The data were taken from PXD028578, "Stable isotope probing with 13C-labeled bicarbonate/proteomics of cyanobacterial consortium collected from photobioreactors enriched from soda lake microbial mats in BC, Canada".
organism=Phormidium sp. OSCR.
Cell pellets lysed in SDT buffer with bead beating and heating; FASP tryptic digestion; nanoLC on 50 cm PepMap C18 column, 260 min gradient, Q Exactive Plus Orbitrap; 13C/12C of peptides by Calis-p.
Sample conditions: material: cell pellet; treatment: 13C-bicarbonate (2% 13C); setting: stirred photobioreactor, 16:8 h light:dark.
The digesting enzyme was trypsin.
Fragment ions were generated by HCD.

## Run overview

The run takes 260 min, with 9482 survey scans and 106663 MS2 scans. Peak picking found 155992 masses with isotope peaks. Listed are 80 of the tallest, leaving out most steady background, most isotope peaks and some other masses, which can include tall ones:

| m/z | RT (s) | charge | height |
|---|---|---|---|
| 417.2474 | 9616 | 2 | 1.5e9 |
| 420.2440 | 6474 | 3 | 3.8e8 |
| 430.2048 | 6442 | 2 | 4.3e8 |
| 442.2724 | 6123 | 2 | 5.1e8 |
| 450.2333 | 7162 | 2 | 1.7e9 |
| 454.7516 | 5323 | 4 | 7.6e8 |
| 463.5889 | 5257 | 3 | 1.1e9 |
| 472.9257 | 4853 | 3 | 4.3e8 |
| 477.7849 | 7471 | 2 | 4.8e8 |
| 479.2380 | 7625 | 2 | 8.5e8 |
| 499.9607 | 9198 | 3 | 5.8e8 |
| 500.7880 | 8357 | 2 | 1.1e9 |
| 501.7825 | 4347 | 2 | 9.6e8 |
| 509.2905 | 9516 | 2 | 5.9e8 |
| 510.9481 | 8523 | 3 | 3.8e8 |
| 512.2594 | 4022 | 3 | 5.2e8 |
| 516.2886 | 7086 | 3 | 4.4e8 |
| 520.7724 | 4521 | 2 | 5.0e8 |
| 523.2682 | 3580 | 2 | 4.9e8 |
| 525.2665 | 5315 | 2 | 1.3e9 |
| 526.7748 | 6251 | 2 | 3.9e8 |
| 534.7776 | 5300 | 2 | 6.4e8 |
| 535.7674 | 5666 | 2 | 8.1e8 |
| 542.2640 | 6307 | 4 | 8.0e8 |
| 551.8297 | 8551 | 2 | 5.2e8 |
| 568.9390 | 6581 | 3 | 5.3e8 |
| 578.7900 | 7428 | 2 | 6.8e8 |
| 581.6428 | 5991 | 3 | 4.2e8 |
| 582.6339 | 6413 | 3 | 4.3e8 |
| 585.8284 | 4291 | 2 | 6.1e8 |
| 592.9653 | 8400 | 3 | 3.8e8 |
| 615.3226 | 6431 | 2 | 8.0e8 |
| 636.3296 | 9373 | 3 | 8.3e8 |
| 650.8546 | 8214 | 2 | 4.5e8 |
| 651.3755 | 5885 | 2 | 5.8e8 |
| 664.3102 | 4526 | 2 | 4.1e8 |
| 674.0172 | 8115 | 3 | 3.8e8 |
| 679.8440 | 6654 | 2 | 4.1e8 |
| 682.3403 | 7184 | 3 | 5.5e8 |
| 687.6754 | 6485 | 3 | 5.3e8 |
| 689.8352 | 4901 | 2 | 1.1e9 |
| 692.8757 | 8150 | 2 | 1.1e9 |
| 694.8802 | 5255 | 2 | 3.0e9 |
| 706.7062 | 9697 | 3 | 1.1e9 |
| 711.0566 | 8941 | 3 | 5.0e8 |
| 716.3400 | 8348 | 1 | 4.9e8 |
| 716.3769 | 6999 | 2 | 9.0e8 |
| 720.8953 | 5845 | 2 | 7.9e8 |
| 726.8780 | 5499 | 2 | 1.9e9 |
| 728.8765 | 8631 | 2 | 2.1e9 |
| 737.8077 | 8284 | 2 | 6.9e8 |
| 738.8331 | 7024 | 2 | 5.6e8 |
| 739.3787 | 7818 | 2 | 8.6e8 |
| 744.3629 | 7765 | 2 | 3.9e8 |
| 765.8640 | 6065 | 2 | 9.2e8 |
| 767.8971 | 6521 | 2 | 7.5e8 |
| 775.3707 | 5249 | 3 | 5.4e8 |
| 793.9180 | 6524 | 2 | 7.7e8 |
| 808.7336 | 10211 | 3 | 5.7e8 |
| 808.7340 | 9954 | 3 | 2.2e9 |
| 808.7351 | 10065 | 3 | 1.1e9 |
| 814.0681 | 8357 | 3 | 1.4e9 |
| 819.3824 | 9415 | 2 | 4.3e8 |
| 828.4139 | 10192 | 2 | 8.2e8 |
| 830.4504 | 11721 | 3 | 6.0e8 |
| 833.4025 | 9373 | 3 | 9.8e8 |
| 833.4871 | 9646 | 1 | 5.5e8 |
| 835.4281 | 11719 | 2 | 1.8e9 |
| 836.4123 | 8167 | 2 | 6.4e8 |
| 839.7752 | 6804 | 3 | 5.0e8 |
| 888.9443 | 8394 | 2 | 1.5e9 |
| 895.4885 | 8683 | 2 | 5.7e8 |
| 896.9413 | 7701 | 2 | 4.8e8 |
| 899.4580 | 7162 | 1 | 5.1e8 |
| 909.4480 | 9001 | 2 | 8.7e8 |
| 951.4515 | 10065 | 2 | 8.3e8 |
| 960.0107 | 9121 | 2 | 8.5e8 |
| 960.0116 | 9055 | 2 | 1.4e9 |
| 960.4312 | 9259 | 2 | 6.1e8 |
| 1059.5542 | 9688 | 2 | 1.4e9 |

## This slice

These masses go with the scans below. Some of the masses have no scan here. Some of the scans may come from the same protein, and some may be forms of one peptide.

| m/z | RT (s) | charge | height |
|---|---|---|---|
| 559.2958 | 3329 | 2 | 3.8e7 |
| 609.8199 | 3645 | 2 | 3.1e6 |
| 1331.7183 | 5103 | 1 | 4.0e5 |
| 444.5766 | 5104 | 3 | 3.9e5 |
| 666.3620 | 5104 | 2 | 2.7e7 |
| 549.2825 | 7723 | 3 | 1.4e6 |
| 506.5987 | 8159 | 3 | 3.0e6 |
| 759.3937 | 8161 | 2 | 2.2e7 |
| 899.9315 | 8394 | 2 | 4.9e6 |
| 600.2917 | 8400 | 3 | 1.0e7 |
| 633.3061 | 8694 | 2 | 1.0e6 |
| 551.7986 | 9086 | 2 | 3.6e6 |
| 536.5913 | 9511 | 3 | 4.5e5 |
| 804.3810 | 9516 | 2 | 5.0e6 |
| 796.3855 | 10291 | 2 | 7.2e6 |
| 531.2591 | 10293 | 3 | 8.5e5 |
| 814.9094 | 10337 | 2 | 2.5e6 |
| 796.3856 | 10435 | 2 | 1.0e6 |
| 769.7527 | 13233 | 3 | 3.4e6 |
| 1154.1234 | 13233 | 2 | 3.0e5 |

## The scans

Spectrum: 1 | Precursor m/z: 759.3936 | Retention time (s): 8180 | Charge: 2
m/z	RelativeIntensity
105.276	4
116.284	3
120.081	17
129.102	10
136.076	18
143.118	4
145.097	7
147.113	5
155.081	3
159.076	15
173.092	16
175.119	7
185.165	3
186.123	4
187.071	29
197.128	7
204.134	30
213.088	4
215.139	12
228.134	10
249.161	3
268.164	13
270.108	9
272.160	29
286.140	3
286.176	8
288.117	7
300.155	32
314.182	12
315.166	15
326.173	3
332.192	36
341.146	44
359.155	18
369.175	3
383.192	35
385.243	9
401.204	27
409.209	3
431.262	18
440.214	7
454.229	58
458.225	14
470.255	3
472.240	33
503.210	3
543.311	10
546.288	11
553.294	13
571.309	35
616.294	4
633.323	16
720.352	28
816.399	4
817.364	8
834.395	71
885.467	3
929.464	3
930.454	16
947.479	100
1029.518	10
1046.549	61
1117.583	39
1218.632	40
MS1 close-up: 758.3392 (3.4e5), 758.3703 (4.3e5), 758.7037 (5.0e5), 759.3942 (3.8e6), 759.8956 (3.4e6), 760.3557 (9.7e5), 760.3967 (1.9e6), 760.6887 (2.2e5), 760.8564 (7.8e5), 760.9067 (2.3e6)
Explained peaks: [(147.113, "y1 +K"), (204.134, "y2 +G"), (332.192, "y3 +Q"), (431.262, "y4 +V"), (546.288, "y5 +D"), (633.323, "y6 +S"), (720.352, "y7 +S"), (834.395, "y8 +N"), (947.479, "y9 +I"), (1046.549, "y10 +V"), (1117.583, "y11 +A"), (1218.632, "y12 +T"), (187.071, "b2 +DA"), (300.155, "b3 +I"), (401.204, "b4 +T"), (472.240, "b5 +A"), (571.309, "b6 +V"), (885.467, "b9 +INS"), (129.102, "y1-H2O"), (186.123, "y2-H2O"), (314.182, "y3-H2O"), (315.166, "y3-NH3"), (616.294, "y6-NH3"), (817.364, "y8-NH3"), (929.464, "y9-H2O"), (930.454, "y9-NH3"), (1029.518, "y10-NH3"), (383.192, "b4-H2O"), (454.229, "b5-H2O"), (553.294, "b6-H2O"), (159.076, "a2"), (272.160, "a3"), (543.311, "a6"), (145.097, "int(TA-CO)"), (155.081, "int(TA-H2O)"), (173.092, "int(TA)"), (197.128, "int(IT-H2O)"), (215.139, "int(IT)"), (228.134, "int(IN)"), (268.164, "int(AIT-H2O)"), (286.176, "int(AIT)"), (385.243, "int(ITAV)")]
ID: DAITAVINSSDVQGK
Conf.: 99%
Protein: Allophycocyanin beta subunit apoprotein (Osc7112_3248, K9VI63, Phormidium nigroviride)

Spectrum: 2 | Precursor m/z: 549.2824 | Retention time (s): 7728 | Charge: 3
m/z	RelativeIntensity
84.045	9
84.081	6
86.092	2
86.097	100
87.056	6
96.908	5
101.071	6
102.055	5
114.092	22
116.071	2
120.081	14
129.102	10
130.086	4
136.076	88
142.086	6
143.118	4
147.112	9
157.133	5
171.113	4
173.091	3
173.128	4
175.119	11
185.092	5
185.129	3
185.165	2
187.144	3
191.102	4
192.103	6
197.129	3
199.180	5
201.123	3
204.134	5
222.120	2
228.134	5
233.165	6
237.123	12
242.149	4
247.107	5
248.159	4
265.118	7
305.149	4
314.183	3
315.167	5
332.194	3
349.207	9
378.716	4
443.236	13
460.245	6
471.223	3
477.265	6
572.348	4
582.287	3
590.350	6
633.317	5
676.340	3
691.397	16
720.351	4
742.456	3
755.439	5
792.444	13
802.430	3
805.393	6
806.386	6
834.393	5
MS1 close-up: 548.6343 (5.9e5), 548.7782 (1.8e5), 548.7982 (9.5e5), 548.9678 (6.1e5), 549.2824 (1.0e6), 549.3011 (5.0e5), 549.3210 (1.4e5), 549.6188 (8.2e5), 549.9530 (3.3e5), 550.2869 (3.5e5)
Relative to scan 1, this peptide measures about 128.05 Da heavier. Recurring here: scan 1's y1, y2, y3, y6, y7 and y8.
Explained peaks: [(147.112, "y1 +K"), (204.134, "y2 +G"), (332.194, "y3 +Q"), (633.317, "y6 +SDV"), (720.351, "y7 +S"), (834.393, "y8 +N"), (129.102, "y1-H2O"), (130.086, "y1-NH3"), (314.183, "y3-H2O"), (315.167, "y3-NH3"), (582.287, "b6-H2O"), (101.071, "a1"), (84.045, "immonium Q-NH3"), (84.081, "immonium K-NH3"), (86.097, "immonium L/I"), (87.056, "immonium N")]
ID: QDAITAVINSSDVQGK
Conf.: 90%
Protein: Allophycocyanin beta subunit apoprotein (Osc7112_3248, K9VI63, Phormidium nigroviride)

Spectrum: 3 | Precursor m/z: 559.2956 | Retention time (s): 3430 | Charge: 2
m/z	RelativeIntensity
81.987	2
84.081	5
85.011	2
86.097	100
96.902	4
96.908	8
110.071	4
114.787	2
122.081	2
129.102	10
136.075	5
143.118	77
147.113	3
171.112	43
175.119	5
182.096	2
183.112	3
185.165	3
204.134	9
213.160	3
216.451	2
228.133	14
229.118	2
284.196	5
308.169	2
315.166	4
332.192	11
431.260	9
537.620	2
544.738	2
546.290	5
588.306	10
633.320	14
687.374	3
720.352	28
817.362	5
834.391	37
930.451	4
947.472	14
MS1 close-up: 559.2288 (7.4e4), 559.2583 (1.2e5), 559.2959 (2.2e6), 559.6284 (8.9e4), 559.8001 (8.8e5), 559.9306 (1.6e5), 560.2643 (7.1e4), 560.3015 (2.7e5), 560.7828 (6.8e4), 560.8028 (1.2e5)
Relative to scan 1, this peptide measures about 400.20 Da lighter. The peaks in common include that scan's y2, y3, y4, y5, y6, y7, y8 and y9. Moved by the same mass: scan 1's b6 to 171.112 (b2 here).
Explained peaks: [(147.113, "y1 +K"), (204.134, "y2 +G"), (332.192, "y3 +Q"), (431.260, "y4 +V"), (546.290, "y5 +D"), (633.320, "y6 +S"), (720.352, "y7 +S"), (834.391, "y8 +N"), (947.472, "y9 +I"), (171.112, "b2 +AV"), (284.196, "b3 +I"), (129.102, "y1-H2O"), (315.166, "y3-NH3"), (817.362, "y8-NH3"), (930.451, "y9-NH3"), (143.118, "a2"), (185.165, "int(VI-CO)"), (213.160, "int(VI)"), (228.133, "int(IN)"), (84.081, "immonium K-NH3"), (86.097, "immonium L/I")]
ID: AVINSSDVQGK
Conf.: 99%
Protein: Allophycocyanin beta subunit apoprotein (Osc7112_3248, K9VI63, Phormidium nigroviride)

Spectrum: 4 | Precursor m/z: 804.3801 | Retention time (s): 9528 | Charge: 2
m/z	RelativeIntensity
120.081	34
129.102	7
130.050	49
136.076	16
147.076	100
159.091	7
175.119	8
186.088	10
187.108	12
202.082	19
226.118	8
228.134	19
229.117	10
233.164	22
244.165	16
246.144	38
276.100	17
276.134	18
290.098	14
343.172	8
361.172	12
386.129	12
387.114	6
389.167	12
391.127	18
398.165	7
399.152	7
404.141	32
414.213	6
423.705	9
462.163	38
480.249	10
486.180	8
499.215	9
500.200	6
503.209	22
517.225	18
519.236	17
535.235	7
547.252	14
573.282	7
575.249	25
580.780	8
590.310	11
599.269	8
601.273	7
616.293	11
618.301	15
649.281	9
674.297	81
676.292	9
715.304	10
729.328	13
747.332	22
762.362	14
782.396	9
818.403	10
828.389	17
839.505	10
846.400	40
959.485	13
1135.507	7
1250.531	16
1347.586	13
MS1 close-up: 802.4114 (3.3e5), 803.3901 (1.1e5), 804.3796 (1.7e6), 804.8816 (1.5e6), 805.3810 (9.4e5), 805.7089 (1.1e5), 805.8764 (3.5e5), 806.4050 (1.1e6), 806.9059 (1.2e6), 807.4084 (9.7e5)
Explained peaks: [(147.076, "y1 +Q"), (246.144, "y2 +V"), (361.172, "y3 +D"), (535.235, "y5 +SS"), (649.281, "y6 +N"), (762.362, "y7 +I"), (276.100, "b2 +M[+15.9949]Q"), (391.127, "b3 +D"), (462.163, "b4 +A"), (575.249, "b5 +I"), (676.292, "b6 +T"), (747.332, "b7 +A"), (846.400, "b8 +V"), (959.485, "b9 +I"), (130.050, "y1-NH3"), (228.134, "y2-H2O"), (229.117, "y2-NH3"), (517.225, "y5-H2O"), (398.165, "b4-CH4SO"), (729.328, "b7-H2O"), (828.389, "b8-H2O"), (547.252, "a5"), (818.403, "a8"), (202.082, "int(NS)"), (290.098, "int(SSD)"), (389.167, "int(SSDV)"), (404.141, "int(NSSD)")]
ID: M[+15.9949]QDAITAVINSSDVQ
Conf.: 99%
Protein: Allophycocyanin beta subunit apoprotein (Osc7112_3248, K9VI63, Phormidium nigroviride)

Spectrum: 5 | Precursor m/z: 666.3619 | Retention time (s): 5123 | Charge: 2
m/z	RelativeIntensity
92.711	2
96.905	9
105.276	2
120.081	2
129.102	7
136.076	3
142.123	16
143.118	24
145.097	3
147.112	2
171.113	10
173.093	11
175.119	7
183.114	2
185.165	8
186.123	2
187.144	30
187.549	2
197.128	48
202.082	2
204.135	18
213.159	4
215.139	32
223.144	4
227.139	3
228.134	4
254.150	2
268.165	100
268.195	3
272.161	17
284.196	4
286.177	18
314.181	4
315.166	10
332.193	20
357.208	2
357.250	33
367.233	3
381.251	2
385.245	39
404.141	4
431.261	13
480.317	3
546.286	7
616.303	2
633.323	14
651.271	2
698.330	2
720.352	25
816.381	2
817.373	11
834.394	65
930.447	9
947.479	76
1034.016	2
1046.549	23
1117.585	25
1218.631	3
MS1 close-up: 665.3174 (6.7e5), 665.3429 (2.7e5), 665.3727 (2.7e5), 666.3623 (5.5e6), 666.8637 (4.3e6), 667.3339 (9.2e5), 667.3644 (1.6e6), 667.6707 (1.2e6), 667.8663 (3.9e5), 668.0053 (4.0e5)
Relative to scan 1, the neutral mass is about 186.06 Da lighter. Shared peaks include that scan's y5, y6, y7, y8, y9, y10, y11 and y12. Moved by the same mass: that scan's b4 to 215.139 (b2 here), b5 to 286.177 (b3 here), b6 to 385.245 (b4 here).
Explained peaks: [(147.112, "y1 +K"), (204.135, "y2 +G"), (332.193, "y3 +Q"), (431.261, "y4 +V"), (546.286, "y5 +D"), (633.323, "y6 +S"), (720.352, "y7 +S"), (834.394, "y8 +N"), (947.479, "y9 +I"), (1046.549, "y10 +V"), (1117.585, "y11 +A"), (1218.631, "y12 +T"), (215.139, "b2 +IT"), (286.177, "b3 +A"), (385.245, "b4 +V"), (129.102, "y1-H2O"), (186.123, "y2-H2O"), (314.181, "y3-H2O"), (315.166, "y3-NH3"), (816.381, "y8-H2O"), (817.373, "y8-NH3"), (930.447, "y9-NH3"), (197.128, "b2-H2O"), (268.165, "b3-H2O"), (367.233, "b4-H2O"), (480.317, "b5-H2O"), (187.144, "a2"), (357.250, "a4"), (143.118, "int(AV-CO)"), (145.097, "int(TA-CO)"), (171.113, "int(AV)"), (173.093, "int(TA)"), (185.165, "int(VI-CO)"), (202.082, "int(NS)"), (213.159, "int(VI)"), (228.134, "int(IN)"), (254.150, "int(TAV-H2O)"), (272.161, "int(TAV)"), (284.196, "int(AVI)"), (404.141, "int(NSSD)")]
ID: ITAVINSSDVQGK
Conf.: 99%
Protein: Allophycocyanin beta subunit apoprotein (Osc7112_3248, K9VI63, Phormidium nigroviride)

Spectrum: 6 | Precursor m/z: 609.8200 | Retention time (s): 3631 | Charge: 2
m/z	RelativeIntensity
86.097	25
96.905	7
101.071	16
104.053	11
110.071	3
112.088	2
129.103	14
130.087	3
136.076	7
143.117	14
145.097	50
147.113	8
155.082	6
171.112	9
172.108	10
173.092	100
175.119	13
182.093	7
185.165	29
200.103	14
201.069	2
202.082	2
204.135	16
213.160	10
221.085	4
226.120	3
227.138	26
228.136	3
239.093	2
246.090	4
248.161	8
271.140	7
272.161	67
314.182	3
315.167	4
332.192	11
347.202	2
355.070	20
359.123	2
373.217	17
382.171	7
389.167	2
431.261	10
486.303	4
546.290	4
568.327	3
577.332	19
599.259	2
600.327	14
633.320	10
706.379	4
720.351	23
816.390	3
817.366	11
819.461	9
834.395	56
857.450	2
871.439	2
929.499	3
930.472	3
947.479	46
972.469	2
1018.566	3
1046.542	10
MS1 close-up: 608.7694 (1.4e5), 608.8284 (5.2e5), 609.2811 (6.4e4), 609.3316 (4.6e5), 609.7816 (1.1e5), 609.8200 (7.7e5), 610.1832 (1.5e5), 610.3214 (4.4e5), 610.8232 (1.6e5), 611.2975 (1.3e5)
Against scan 3, this peptide measures about 101.05 Da heavier. The peaks in common include scan 3's y2, y3, y4, y5, y6, y7, y8 and y9. Moved by the same mass: scan 3's b2 to 272.161 (b3 here).
Explained peaks: [(147.113, "y1 +K"), (204.135, "y2 +G"), (332.192, "y3 +Q"), (431.261, "y4 +V"), (546.290, "y5 +D"), (633.320, "y6 +S"), (720.351, "y7 +S"), (834.395, "y8 +N"), (947.479, "y9 +I"), (1046.542, "y10 +V"), (173.092, "b2 +TA"), (272.161, "b3 +V"), (129.103, "y1-H2O"), (130.087, "y1-NH3"), (314.182, "y3-H2O"), (315.167, "y3-NH3"), (816.390, "y8-H2O"), (817.366, "y8-NH3"), (155.082, "b2-H2O"), (145.097, "a2"), (143.117, "int(AV-CO)"), (171.112, "int(AV)"), (185.165, "int(VI-CO)"), (202.082, "int(NS)"), (213.160, "int(VI)"), (228.136, "int(IN)"), (389.167, "int(SSDV)"), (86.097, "immonium L/I"), (101.071, "immonium Q")]
ID: TAVINSSDVQGK
Conf.: 99%
Protein: Allophycocyanin beta subunit apoprotein (Osc7112_3248, K9VI63, Phormidium nigroviride)

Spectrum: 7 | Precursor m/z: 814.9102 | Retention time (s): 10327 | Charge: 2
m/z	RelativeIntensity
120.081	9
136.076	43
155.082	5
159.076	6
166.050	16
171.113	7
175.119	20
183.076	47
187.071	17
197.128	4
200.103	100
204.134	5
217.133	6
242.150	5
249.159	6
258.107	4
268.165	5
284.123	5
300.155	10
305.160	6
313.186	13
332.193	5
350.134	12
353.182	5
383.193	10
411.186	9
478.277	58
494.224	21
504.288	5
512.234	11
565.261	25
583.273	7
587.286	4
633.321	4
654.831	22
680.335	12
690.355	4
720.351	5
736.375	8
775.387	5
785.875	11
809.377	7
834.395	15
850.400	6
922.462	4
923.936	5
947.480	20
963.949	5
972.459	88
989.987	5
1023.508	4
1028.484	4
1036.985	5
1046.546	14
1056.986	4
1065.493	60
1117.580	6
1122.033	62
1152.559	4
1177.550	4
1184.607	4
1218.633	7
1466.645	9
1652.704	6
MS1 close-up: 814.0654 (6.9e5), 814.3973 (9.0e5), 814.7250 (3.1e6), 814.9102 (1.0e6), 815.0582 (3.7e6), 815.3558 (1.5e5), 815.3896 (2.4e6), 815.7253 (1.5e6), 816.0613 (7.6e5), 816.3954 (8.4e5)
Compared with scan 2, the neutral mass is about 17.02 Da lighter. Shared peaks include scan 2's y2, y3, y6, y7 and y8.
Explained peaks: [(204.134, "y2 +GK"), (332.193, "y3 +Q"), (633.321, "y6 +SDV"), (720.351, "y7 +S"), (834.395, "y8 +N"), (947.480, "y9 +I"), (1046.546, "y10 +V"), (1117.580, "y11 +A"), (1218.633, "y12 +T"), (411.186, "b4"), (512.234, "b5 +T"), (583.273, "b6 +A"), (494.224, "b5-H2O"), (565.261, "b6-H2O"), (383.193, "a4")]
ID: [-17.0265]-QDAITAVINSSDVQGK
Conf.: 85%
Alternatives: [-17.0265]-QADITAVINSSDVQGK - 10%
The order of two neighbouring residues is in doubt.
Protein: Allophycocyanin beta subunit apoprotein (Osc7112_3248, K9VI63, Phormidium nigroviride)
Looks chimeric with: AQLGEPFEFDRETLESDGVFR (3+), giving y1 175.119, b2 200.103, b3 313.186, y4 478.277, y6 680.335, y7 809.377, y8 922.462, y9 1023.508, y10 1152.559

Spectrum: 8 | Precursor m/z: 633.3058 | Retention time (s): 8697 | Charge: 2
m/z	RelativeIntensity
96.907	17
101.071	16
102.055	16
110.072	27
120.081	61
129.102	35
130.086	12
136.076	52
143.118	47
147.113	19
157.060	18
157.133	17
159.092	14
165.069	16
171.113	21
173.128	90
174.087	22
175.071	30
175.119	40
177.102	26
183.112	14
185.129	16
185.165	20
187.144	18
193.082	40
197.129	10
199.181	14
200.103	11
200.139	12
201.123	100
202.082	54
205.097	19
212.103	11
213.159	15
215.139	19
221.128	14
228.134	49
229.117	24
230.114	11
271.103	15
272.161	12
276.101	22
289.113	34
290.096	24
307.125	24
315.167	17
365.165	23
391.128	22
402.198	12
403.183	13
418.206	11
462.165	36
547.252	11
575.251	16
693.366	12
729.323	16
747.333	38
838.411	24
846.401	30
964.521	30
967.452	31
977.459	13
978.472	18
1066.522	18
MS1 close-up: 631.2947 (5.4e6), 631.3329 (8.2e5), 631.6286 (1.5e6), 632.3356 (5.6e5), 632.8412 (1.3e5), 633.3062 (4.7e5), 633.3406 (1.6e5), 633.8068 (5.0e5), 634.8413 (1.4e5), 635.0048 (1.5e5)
Compared with scan 4, this peptide measures about 342.15 Da lighter. The peaks in common include scan 4's b2, b3, b4, b5, b7 and b8. Shifted by that mass: scan 4's y5 to 193.082 (y2 here), y6 to 307.125 (y3 here).
Explained peaks: [(193.082, "y2 +SS"), (307.125, "y3 +N"), (276.101, "b2 +M[+15.9949]Q"), (391.128, "b3 +D"), (462.165, "b4 +A"), (575.251, "b5 +I"), (747.333, "b7 +TA"), (846.401, "b8 +V"), (175.071, "y2-H2O"), (289.113, "y3-H2O"), (290.096, "y3-NH3"), (402.198, "y4-H2O"), (403.183, "y4-NH3"), (212.103, "b2-CH4SO"), (729.323, "b7-H2O"), (547.252, "a5"), (272.161, "int(TAV)"), (315.167, "int(INS)"), (101.071, "immonium Q")]
ID: M[+15.9949]QDAITAVINSS
Conf.: 99%
Protein: Allophycocyanin beta subunit apoprotein (Osc7112_3248, K9VI63, Phormidium nigroviride)

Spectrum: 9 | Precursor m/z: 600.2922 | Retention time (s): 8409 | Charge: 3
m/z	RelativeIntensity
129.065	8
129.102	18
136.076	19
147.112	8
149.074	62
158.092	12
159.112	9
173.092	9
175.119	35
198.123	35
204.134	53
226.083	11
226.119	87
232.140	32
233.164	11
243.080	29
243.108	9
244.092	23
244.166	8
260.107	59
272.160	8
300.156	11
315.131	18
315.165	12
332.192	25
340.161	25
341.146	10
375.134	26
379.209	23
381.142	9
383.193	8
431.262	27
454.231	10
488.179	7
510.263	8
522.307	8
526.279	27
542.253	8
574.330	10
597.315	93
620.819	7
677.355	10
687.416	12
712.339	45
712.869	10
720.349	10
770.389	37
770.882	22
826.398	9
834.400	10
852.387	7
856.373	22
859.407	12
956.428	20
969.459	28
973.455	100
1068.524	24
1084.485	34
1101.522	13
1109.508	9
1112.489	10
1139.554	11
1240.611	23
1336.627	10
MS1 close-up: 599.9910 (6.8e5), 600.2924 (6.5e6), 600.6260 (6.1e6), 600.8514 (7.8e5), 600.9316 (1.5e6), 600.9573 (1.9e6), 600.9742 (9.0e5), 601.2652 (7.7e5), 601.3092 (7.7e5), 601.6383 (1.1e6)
Against scan 2, this peptide measures about 153.03 Da heavier. Recurring here: that scan's y1, y2 and y3.
Explained peaks: [(147.112, "y1 +K"), (204.134, "y2 +G"), (332.192, "y3 +Q"), (431.262, "y4 +V"), (856.373, "y8"), (969.459, "y9 +I"), (1068.524, "y10 +V"), (1139.554, "y11 +A"), (1240.611, "y12 +T"), (620.819, "y12^2+"), (677.355, "y13^2+ +I"), (712.869, "y14^2+ +A"), (770.389, "y15^2+ +D"), (834.400, "y16^2+ +Q"), (260.107, "b2 +MQ"), (375.134, "b3 +D"), (129.102, "y1-H2O"), (315.165, "y3-NH3"), (243.080, "b2-NH3"), (272.160, "int(TAV)"), (300.156, "int(DAI)"), (315.131, "int(QDA)")]
ID: MQDAITAVINSSDVQGK and a sodium ion in place of a proton (+21.982 Da), position not fixed by the fragments
Conf.: 90%
Protein: Allophycocyanin beta subunit apoprotein (Osc7112_3248, K9VI63, Phormidium nigroviride)

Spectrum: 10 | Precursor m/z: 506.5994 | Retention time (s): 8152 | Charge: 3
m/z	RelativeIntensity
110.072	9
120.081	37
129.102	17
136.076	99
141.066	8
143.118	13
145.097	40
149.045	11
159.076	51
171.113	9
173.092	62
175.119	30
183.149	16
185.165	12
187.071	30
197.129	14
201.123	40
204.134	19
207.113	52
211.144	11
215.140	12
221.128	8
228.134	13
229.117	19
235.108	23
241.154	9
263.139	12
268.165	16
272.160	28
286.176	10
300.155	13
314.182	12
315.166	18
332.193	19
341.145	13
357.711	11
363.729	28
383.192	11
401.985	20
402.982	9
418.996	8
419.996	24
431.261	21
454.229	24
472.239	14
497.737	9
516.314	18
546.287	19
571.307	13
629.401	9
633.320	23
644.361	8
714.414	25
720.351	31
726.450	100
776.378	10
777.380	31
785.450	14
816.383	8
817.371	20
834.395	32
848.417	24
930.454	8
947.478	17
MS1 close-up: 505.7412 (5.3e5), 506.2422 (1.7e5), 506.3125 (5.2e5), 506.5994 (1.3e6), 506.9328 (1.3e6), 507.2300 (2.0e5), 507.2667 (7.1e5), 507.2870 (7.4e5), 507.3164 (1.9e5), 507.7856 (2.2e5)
Same neutral mass as scan 1, at another charge and at about the same time. The peaks in common include that scan's y2, y3, y4, y5, y6, y7, y8 and y9.
Explained peaks: [(204.134, "y2 +GK"), (332.193, "y3 +Q"), (431.261, "y4 +V"), (546.287, "y5 +D"), (633.320, "y6 +S"), (720.351, "y7 +S"), (834.395, "y8 +N"), (947.478, "y9 +I"), (187.071, "b2 +DA"), (300.155, "b3 +I"), (472.239, "b5 +TA"), (571.307, "b6 +V"), (129.102, "y1-H2O"), (314.182, "y3-H2O"), (315.166, "y3-NH3"), (816.383, "y8-H2O"), (817.371, "y8-NH3"), (930.454, "y9-NH3"), (383.192, "b4-H2O"), (454.229, "b5-H2O"), (159.076, "a2"), (272.160, "a3"), (268.165, "int(AIT-H2O)"), (286.176, "int(AIT)")]
ID: DAITAVINSSDVQGK
Conf.: 99%
Protein: Allophycocyanin beta subunit apoprotein (Osc7112_3248, K9VI63, Phormidium nigroviride)

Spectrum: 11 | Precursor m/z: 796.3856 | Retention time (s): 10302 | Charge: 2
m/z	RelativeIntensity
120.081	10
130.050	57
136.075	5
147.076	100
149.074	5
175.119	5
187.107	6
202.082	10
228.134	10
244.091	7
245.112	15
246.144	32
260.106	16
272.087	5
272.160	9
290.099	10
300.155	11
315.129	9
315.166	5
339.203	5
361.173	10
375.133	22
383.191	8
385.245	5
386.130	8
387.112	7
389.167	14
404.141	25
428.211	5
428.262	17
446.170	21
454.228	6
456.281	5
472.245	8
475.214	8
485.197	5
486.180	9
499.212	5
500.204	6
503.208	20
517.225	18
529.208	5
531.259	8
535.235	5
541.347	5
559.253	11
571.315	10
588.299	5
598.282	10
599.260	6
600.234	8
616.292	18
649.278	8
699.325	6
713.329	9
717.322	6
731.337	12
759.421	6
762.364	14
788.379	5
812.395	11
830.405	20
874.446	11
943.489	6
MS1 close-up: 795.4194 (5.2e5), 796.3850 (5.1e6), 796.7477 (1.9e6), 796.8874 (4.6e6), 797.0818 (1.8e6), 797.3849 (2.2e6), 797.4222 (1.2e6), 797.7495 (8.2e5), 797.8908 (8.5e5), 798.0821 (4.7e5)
Relative to scan 4, this peptide measures about 15.99 Da lighter. The peaks in common include that scan's y1, y2, y3, y5, y6 and y7. Moved by the same mass: that scan's b2 to 260.106, b3 to 375.133, b4 to 446.170, b5 to 559.253, b7 to 731.337.
Explained peaks: [(147.076, "y1 +Q"), (246.144, "y2 +V"), (361.173, "y3 +D"), (535.235, "y5 +SS"), (649.278, "y6 +N"), (762.364, "y7 +I"), (260.106, "b2 +MQ"), (375.133, "b3 +D"), (446.170, "b4 +A"), (559.253, "b5 +I"), (731.337, "b7 +TA"), (830.405, "b8 +V"), (943.489, "b9 +I"), (130.050, "y1-NH3"), (228.134, "y2-H2O"), (517.225, "y5-H2O"), (713.329, "b7-H2O"), (812.395, "b8-H2O"), (531.259, "a5"), (202.082, "int(NS)"), (244.091, "int(QD)"), (272.087, "int(SSD-H2O)"), (272.160, "int(TAV)"), (290.099, "int(SSD)"), (300.155, "int(DAI)"), (315.129, "int(QDA)"), (315.166, "int(INS)"), (385.245, "int(ITAV)"), (389.167, "int(SSDV)"), (404.141, "int(NSSD)"), (428.211, "int(QDAI)")]
ID: MQDAITAVINSSDVQ
Conf.: 99%
Protein: Allophycocyanin beta subunit apoprotein (Osc7112_3248, K9VI63, Phormidium nigroviride)

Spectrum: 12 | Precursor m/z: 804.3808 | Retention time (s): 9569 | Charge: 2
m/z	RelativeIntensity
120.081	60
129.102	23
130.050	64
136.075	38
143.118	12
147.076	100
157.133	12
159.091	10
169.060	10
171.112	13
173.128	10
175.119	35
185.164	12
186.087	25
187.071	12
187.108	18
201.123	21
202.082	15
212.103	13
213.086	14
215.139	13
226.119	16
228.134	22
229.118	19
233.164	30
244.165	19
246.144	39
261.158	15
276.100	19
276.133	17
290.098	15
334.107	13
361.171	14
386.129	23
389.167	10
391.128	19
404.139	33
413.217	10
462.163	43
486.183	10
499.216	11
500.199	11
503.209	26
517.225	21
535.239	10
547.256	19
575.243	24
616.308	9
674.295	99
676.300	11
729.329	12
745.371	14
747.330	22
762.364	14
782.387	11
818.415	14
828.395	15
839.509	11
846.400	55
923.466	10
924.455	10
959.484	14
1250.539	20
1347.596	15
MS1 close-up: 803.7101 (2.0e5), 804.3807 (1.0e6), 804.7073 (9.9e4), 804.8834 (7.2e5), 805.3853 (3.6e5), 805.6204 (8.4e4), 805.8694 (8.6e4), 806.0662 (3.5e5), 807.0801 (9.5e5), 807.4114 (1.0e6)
The same precursor as scan 4. The peaks in common include that scan's b7, b8, b9, y1, y2, y3, y5 and y7.
Explained peaks: [(147.076, "y1 +Q"), (246.144, "y2 +V"), (361.171, "y3 +D"), (535.239, "y5 +SS"), (762.364, "y7 +IN"), (276.100, "b2 +M[+15.9949]Q"), (391.128, "b3 +D"), (462.163, "b4 +A"), (575.243, "b5 +I"), (676.300, "b6 +T"), (747.330, "b7 +A"), (846.400, "b8 +V"), (959.484, "b9 +I"), (130.050, "y1-NH3"), (228.134, "y2-H2O"), (229.118, "y2-NH3"), (517.225, "y5-H2O"), (212.103, "b2-CH4SO"), (729.329, "b7-H2O"), (828.395, "b8-H2O"), (547.256, "a5"), (290.098, "int(SSD)"), (389.167, "int(SSDV)"), (404.139, "int(NSSD)")]
ID: M[+15.9949]QDAITAVINSSDVQ
Conf.: 99%
Protein: Allophycocyanin beta subunit apoprotein (Osc7112_3248, K9VI63, Phormidium nigroviride)

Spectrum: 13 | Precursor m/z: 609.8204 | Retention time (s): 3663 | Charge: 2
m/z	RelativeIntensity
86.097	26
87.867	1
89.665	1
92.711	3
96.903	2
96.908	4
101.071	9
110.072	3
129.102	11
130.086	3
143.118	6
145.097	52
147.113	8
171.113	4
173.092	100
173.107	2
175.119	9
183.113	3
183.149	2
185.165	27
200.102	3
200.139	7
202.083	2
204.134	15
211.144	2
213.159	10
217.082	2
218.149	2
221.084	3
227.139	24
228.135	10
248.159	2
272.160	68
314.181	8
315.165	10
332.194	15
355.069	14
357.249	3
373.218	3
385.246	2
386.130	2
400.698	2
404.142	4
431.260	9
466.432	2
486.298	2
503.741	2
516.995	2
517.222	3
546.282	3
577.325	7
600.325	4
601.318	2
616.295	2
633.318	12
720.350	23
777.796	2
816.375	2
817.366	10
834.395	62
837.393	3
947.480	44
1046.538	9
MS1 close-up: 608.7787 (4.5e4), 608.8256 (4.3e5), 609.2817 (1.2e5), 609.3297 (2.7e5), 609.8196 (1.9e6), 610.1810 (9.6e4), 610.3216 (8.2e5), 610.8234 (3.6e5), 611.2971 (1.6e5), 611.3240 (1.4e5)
Same precursor as scan 6. The peaks in common include scan 6's y3, y4, y5, y6, y7, y8, y9 and y10.
Explained peaks: [(147.113, "y1 +K"), (204.134, "y2 +G"), (332.194, "y3 +Q"), (431.260, "y4 +V"), (546.282, "y5 +D"), (633.318, "y6 +S"), (720.350, "y7 +S"), (834.395, "y8 +N"), (947.480, "y9 +I"), (1046.538, "y10 +V"), (173.092, "b2 +TA"), (272.160, "b3 +V"), (385.246, "b4 +I"), (129.102, "y1-H2O"), (130.086, "y1-NH3"), (314.181, "y3-H2O"), (315.165, "y3-NH3"), (616.295, "y6-NH3"), (816.375, "y8-H2O"), (817.366, "y8-NH3"), (145.097, "a2"), (357.249, "a4"), (143.118, "int(AV-CO)"), (171.113, "int(AV)"), (185.165, "int(VI-CO)"), (200.139, "int(IN-CO)"), (202.083, "int(NS)"), (213.159, "int(VI)"), (228.135, "int(IN)"), (404.142, "int(NSSD)"), (86.097, "immonium L/I"), (101.071, "immonium Q")]
ID: TAVINSSDVQGK
Conf.: 99%
Protein: Allophycocyanin beta subunit apoprotein (Osc7112_3248, K9VI63, Phormidium nigroviride)

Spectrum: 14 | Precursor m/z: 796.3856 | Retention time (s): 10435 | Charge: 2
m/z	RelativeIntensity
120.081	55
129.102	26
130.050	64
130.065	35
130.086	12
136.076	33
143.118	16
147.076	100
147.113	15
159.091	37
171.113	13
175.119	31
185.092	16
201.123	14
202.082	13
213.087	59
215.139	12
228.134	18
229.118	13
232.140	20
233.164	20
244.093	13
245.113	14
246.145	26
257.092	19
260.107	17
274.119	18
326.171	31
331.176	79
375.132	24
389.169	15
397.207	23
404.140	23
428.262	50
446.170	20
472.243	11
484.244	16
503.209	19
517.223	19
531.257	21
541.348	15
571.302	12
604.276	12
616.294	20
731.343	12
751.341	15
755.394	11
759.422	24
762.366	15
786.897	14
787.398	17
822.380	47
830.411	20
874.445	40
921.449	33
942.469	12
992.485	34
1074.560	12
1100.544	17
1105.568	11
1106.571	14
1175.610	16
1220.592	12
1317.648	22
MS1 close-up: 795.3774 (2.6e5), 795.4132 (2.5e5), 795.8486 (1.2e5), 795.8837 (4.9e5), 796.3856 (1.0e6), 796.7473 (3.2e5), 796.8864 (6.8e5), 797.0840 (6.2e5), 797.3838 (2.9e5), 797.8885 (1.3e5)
The same precursor as scan 11, but 2 min later. The peaks in common include scan 11's b2, b3, b4, b7, b8, y1, y2 and y7.
Explained peaks: [(147.076, "y1 +Q"), (246.145, "y2 +V"), (762.366, "y7"), (260.107, "b2 +MQ"), (375.132, "b3 +D"), (446.170, "b4 +A"), (731.343, "b7 +ITA"), (830.411, "b8 +V"), (130.050, "y1-NH3"), (228.134, "y2-H2O"), (229.118, "y2-NH3"), (517.223, "y5-H2O"), (389.169, "int(SSDV)"), (404.140, "int(NSSD)")]
ID: MQDAITAVINSSDVQ
Conf.: 99%
Protein: Allophycocyanin beta subunit apoprotein (Osc7112_3248, K9VI63, Phormidium nigroviride)

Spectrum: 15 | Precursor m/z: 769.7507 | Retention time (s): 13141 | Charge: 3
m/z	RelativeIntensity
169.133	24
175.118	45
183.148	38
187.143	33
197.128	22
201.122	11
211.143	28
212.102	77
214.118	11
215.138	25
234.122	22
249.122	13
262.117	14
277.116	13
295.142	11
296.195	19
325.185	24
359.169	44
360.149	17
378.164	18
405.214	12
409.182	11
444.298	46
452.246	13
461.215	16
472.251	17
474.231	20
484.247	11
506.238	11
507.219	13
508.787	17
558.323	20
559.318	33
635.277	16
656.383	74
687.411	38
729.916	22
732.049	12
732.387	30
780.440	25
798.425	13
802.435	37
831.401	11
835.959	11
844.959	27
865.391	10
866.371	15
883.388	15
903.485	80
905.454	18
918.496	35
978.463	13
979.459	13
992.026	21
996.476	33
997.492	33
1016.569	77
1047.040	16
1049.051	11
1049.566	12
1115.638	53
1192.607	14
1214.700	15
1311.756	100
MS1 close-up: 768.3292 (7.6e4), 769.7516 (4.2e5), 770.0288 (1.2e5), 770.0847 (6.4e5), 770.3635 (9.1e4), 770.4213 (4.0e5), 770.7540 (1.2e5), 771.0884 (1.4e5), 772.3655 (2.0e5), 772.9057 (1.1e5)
Explained peaks: [(175.118, "y1 +R"), (559.318, "y5"), (687.411, "y6 +K"), (802.435, "y7 +D"), (903.485, "y8 +T"), (452.246, "y8^2+"), (1016.569, "y9 +L"), (508.787, "y9^2+"), (1115.638, "y10 +V"), (558.323, "y10^2+"), (1214.700, "y11 +V"), (1311.756, "y12 +P"), (656.383, "y12^2+"), (729.916, "y13^2+ +F"), (780.440, "y14^2+ +T"), (844.959, "y15^2+ +E"), (918.496, "y16^2+ +F"), (992.026, "y17^2+ +F"), (1049.051, "y18^2+ +N"), (732.049, "y19^3+ +P"), (211.143, "b2 +LP"), (325.185, "b3 +N"), (472.251, "b4 +F"), (996.476, "b8"), (1192.607, "b10 +PV"), (835.959, "y15-H2O^2+"), (831.401, "b7-H2O"), (978.463, "b8-H2O"), (979.459, "b8-NH3"), (183.148, "a2"), (169.133, "int(PV-CO)"), (187.143, "int(LT-CO)"), (197.128, "int(PV)"), (212.102, "int(PN)"), (215.138, "int(LT)"), (234.122, "int(NF-CO)"), (249.122, "int(TF)"), (262.117, "int(NF)"), (277.116, "int(FE)"), (295.142, "int(FF)"), (296.195, "int(PVV)"), (359.169, "int(PNF)"), (378.164, "int(FET)"), (409.182, "int(NFF)"), (506.238, "int(PNFF)"), (635.277, "int(PNFFE)"), (732.387, "y19^3+ isotope")]
ID: LPNFFETFPVVLTDKDGIVR
Conf.: 99%

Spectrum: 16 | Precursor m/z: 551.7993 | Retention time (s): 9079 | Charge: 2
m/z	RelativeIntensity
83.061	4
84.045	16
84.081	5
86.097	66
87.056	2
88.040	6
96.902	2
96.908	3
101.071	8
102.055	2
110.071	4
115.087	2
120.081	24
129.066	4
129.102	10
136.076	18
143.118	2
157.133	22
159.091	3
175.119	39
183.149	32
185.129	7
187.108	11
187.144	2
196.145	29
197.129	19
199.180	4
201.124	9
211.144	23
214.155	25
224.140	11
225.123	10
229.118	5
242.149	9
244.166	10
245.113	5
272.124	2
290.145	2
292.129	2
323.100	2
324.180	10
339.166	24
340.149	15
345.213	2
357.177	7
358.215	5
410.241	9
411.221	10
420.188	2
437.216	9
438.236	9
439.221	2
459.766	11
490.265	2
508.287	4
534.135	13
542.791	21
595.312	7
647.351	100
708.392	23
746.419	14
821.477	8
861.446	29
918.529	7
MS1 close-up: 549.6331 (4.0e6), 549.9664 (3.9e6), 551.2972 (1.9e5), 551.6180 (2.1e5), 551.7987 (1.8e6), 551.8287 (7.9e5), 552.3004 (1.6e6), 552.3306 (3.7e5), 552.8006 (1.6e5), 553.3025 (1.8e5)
Explained peaks: [(175.119, "y1 +R"), (290.145, "y2 +D"), (437.216, "y3 +F"), (647.351, "y5 +PL"), (324.180, "y5^2+"), (746.419, "y6 +V"), (861.446, "y7 +D"), (242.149, "b2 +QL"), (357.177, "b3 +D"), (420.188, "y3-NH3"), (224.140, "b2-H2O"), (225.123, "b2-NH3"), (339.166, "b3-H2O"), (340.149, "b3-NH3"), (438.236, "b4-H2O"), (439.221, "b4-NH3"), (101.071, "a1"), (214.155, "a2"), (542.791, "precursor-H2O^2+"), (183.149, "int(PL-CO)"), (197.129, "int(VP)"), (201.124, "int(LD-CO)"), (211.144, "int(PL)"), (229.118, "int(LD)"), (358.215, "int(PLF)"), (84.045, "immonium Q-NH3"), (86.097, "immonium L/I"), (88.040, "immonium D"), (120.081, "immonium F")]
ID: QLDVPLFDR
Conf.: 99%

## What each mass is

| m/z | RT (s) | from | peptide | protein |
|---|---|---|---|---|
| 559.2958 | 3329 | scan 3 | AVINSSDVQGK | Allophycocyanin beta subunit apoprotein (K9VI63) |
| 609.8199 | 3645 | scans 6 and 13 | TAVINSSDVQGK | Allophycocyanin beta subunit apoprotein (K9VI63) |
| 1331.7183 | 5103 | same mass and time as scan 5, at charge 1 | ITAVINSSDVQGK | Allophycocyanin beta subunit apoprotein (K9VI63) |
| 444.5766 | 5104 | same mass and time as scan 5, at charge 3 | ITAVINSSDVQGK | Allophycocyanin beta subunit apoprotein (K9VI63) |
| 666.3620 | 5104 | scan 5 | ITAVINSSDVQGK | Allophycocyanin beta subunit apoprotein (K9VI63) |
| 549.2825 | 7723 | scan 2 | QDAITAVINSSDVQGK | Allophycocyanin beta subunit apoprotein (K9VI63) |
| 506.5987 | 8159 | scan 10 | DAITAVINSSDVQGK | Allophycocyanin beta subunit apoprotein (K9VI63) |
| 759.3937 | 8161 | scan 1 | DAITAVINSSDVQGK | Allophycocyanin beta subunit apoprotein (K9VI63) |
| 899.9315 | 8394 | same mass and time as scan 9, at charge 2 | MQDAITAVINSSDVQGK plus a sodium ion in place of a proton (+21.982 Da), site not determined | Allophycocyanin beta subunit apoprotein (K9VI63) |
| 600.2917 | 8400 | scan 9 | MQDAITAVINSSDVQGK and a sodium ion in place of a proton (+21.982 Da), position not fixed by the fragments | Allophycocyanin beta subunit apoprotein (K9VI63) |
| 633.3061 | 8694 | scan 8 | M[+15.9949]QDAITAVINSS | Allophycocyanin beta subunit apoprotein (K9VI63) |
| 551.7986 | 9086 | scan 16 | QLDVPLFDR | - |
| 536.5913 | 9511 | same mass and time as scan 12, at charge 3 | M[+15.9949]QDAITAVINSSDVQ | Allophycocyanin beta subunit apoprotein (K9VI63) |
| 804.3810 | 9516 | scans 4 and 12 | M[+15.9949]QDAITAVINSSDVQ | Allophycocyanin beta subunit apoprotein (K9VI63) |
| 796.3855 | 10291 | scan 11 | MQDAITAVINSSDVQ | Allophycocyanin beta subunit apoprotein (K9VI63) |
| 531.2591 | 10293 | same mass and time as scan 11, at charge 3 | MQDAITAVINSSDVQ | Allophycocyanin beta subunit apoprotein (K9VI63) |
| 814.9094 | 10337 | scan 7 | [-17.0265]-QDAITAVINSSDVQGK | Allophycocyanin beta subunit apoprotein (K9VI63) |
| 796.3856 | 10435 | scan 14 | MQDAITAVINSSDVQ | Allophycocyanin beta subunit apoprotein (K9VI63) |
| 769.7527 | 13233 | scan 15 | LPNFFETFPVVLTDKDGIVR | - |
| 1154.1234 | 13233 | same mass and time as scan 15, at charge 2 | LPNFFETFPVVLTDKDGIVR | - |

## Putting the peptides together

- Scans 1, 2, 3, 4, 5, 6, 7, 8, 9, 10, 11, 12, 13 and 14: 8 peptides of Allophycocyanin beta subunit apoprotein (Osc7112_3248, K9VI63, Phormidium nigroviride). These scans cover residues 1-17 of its 161 residues.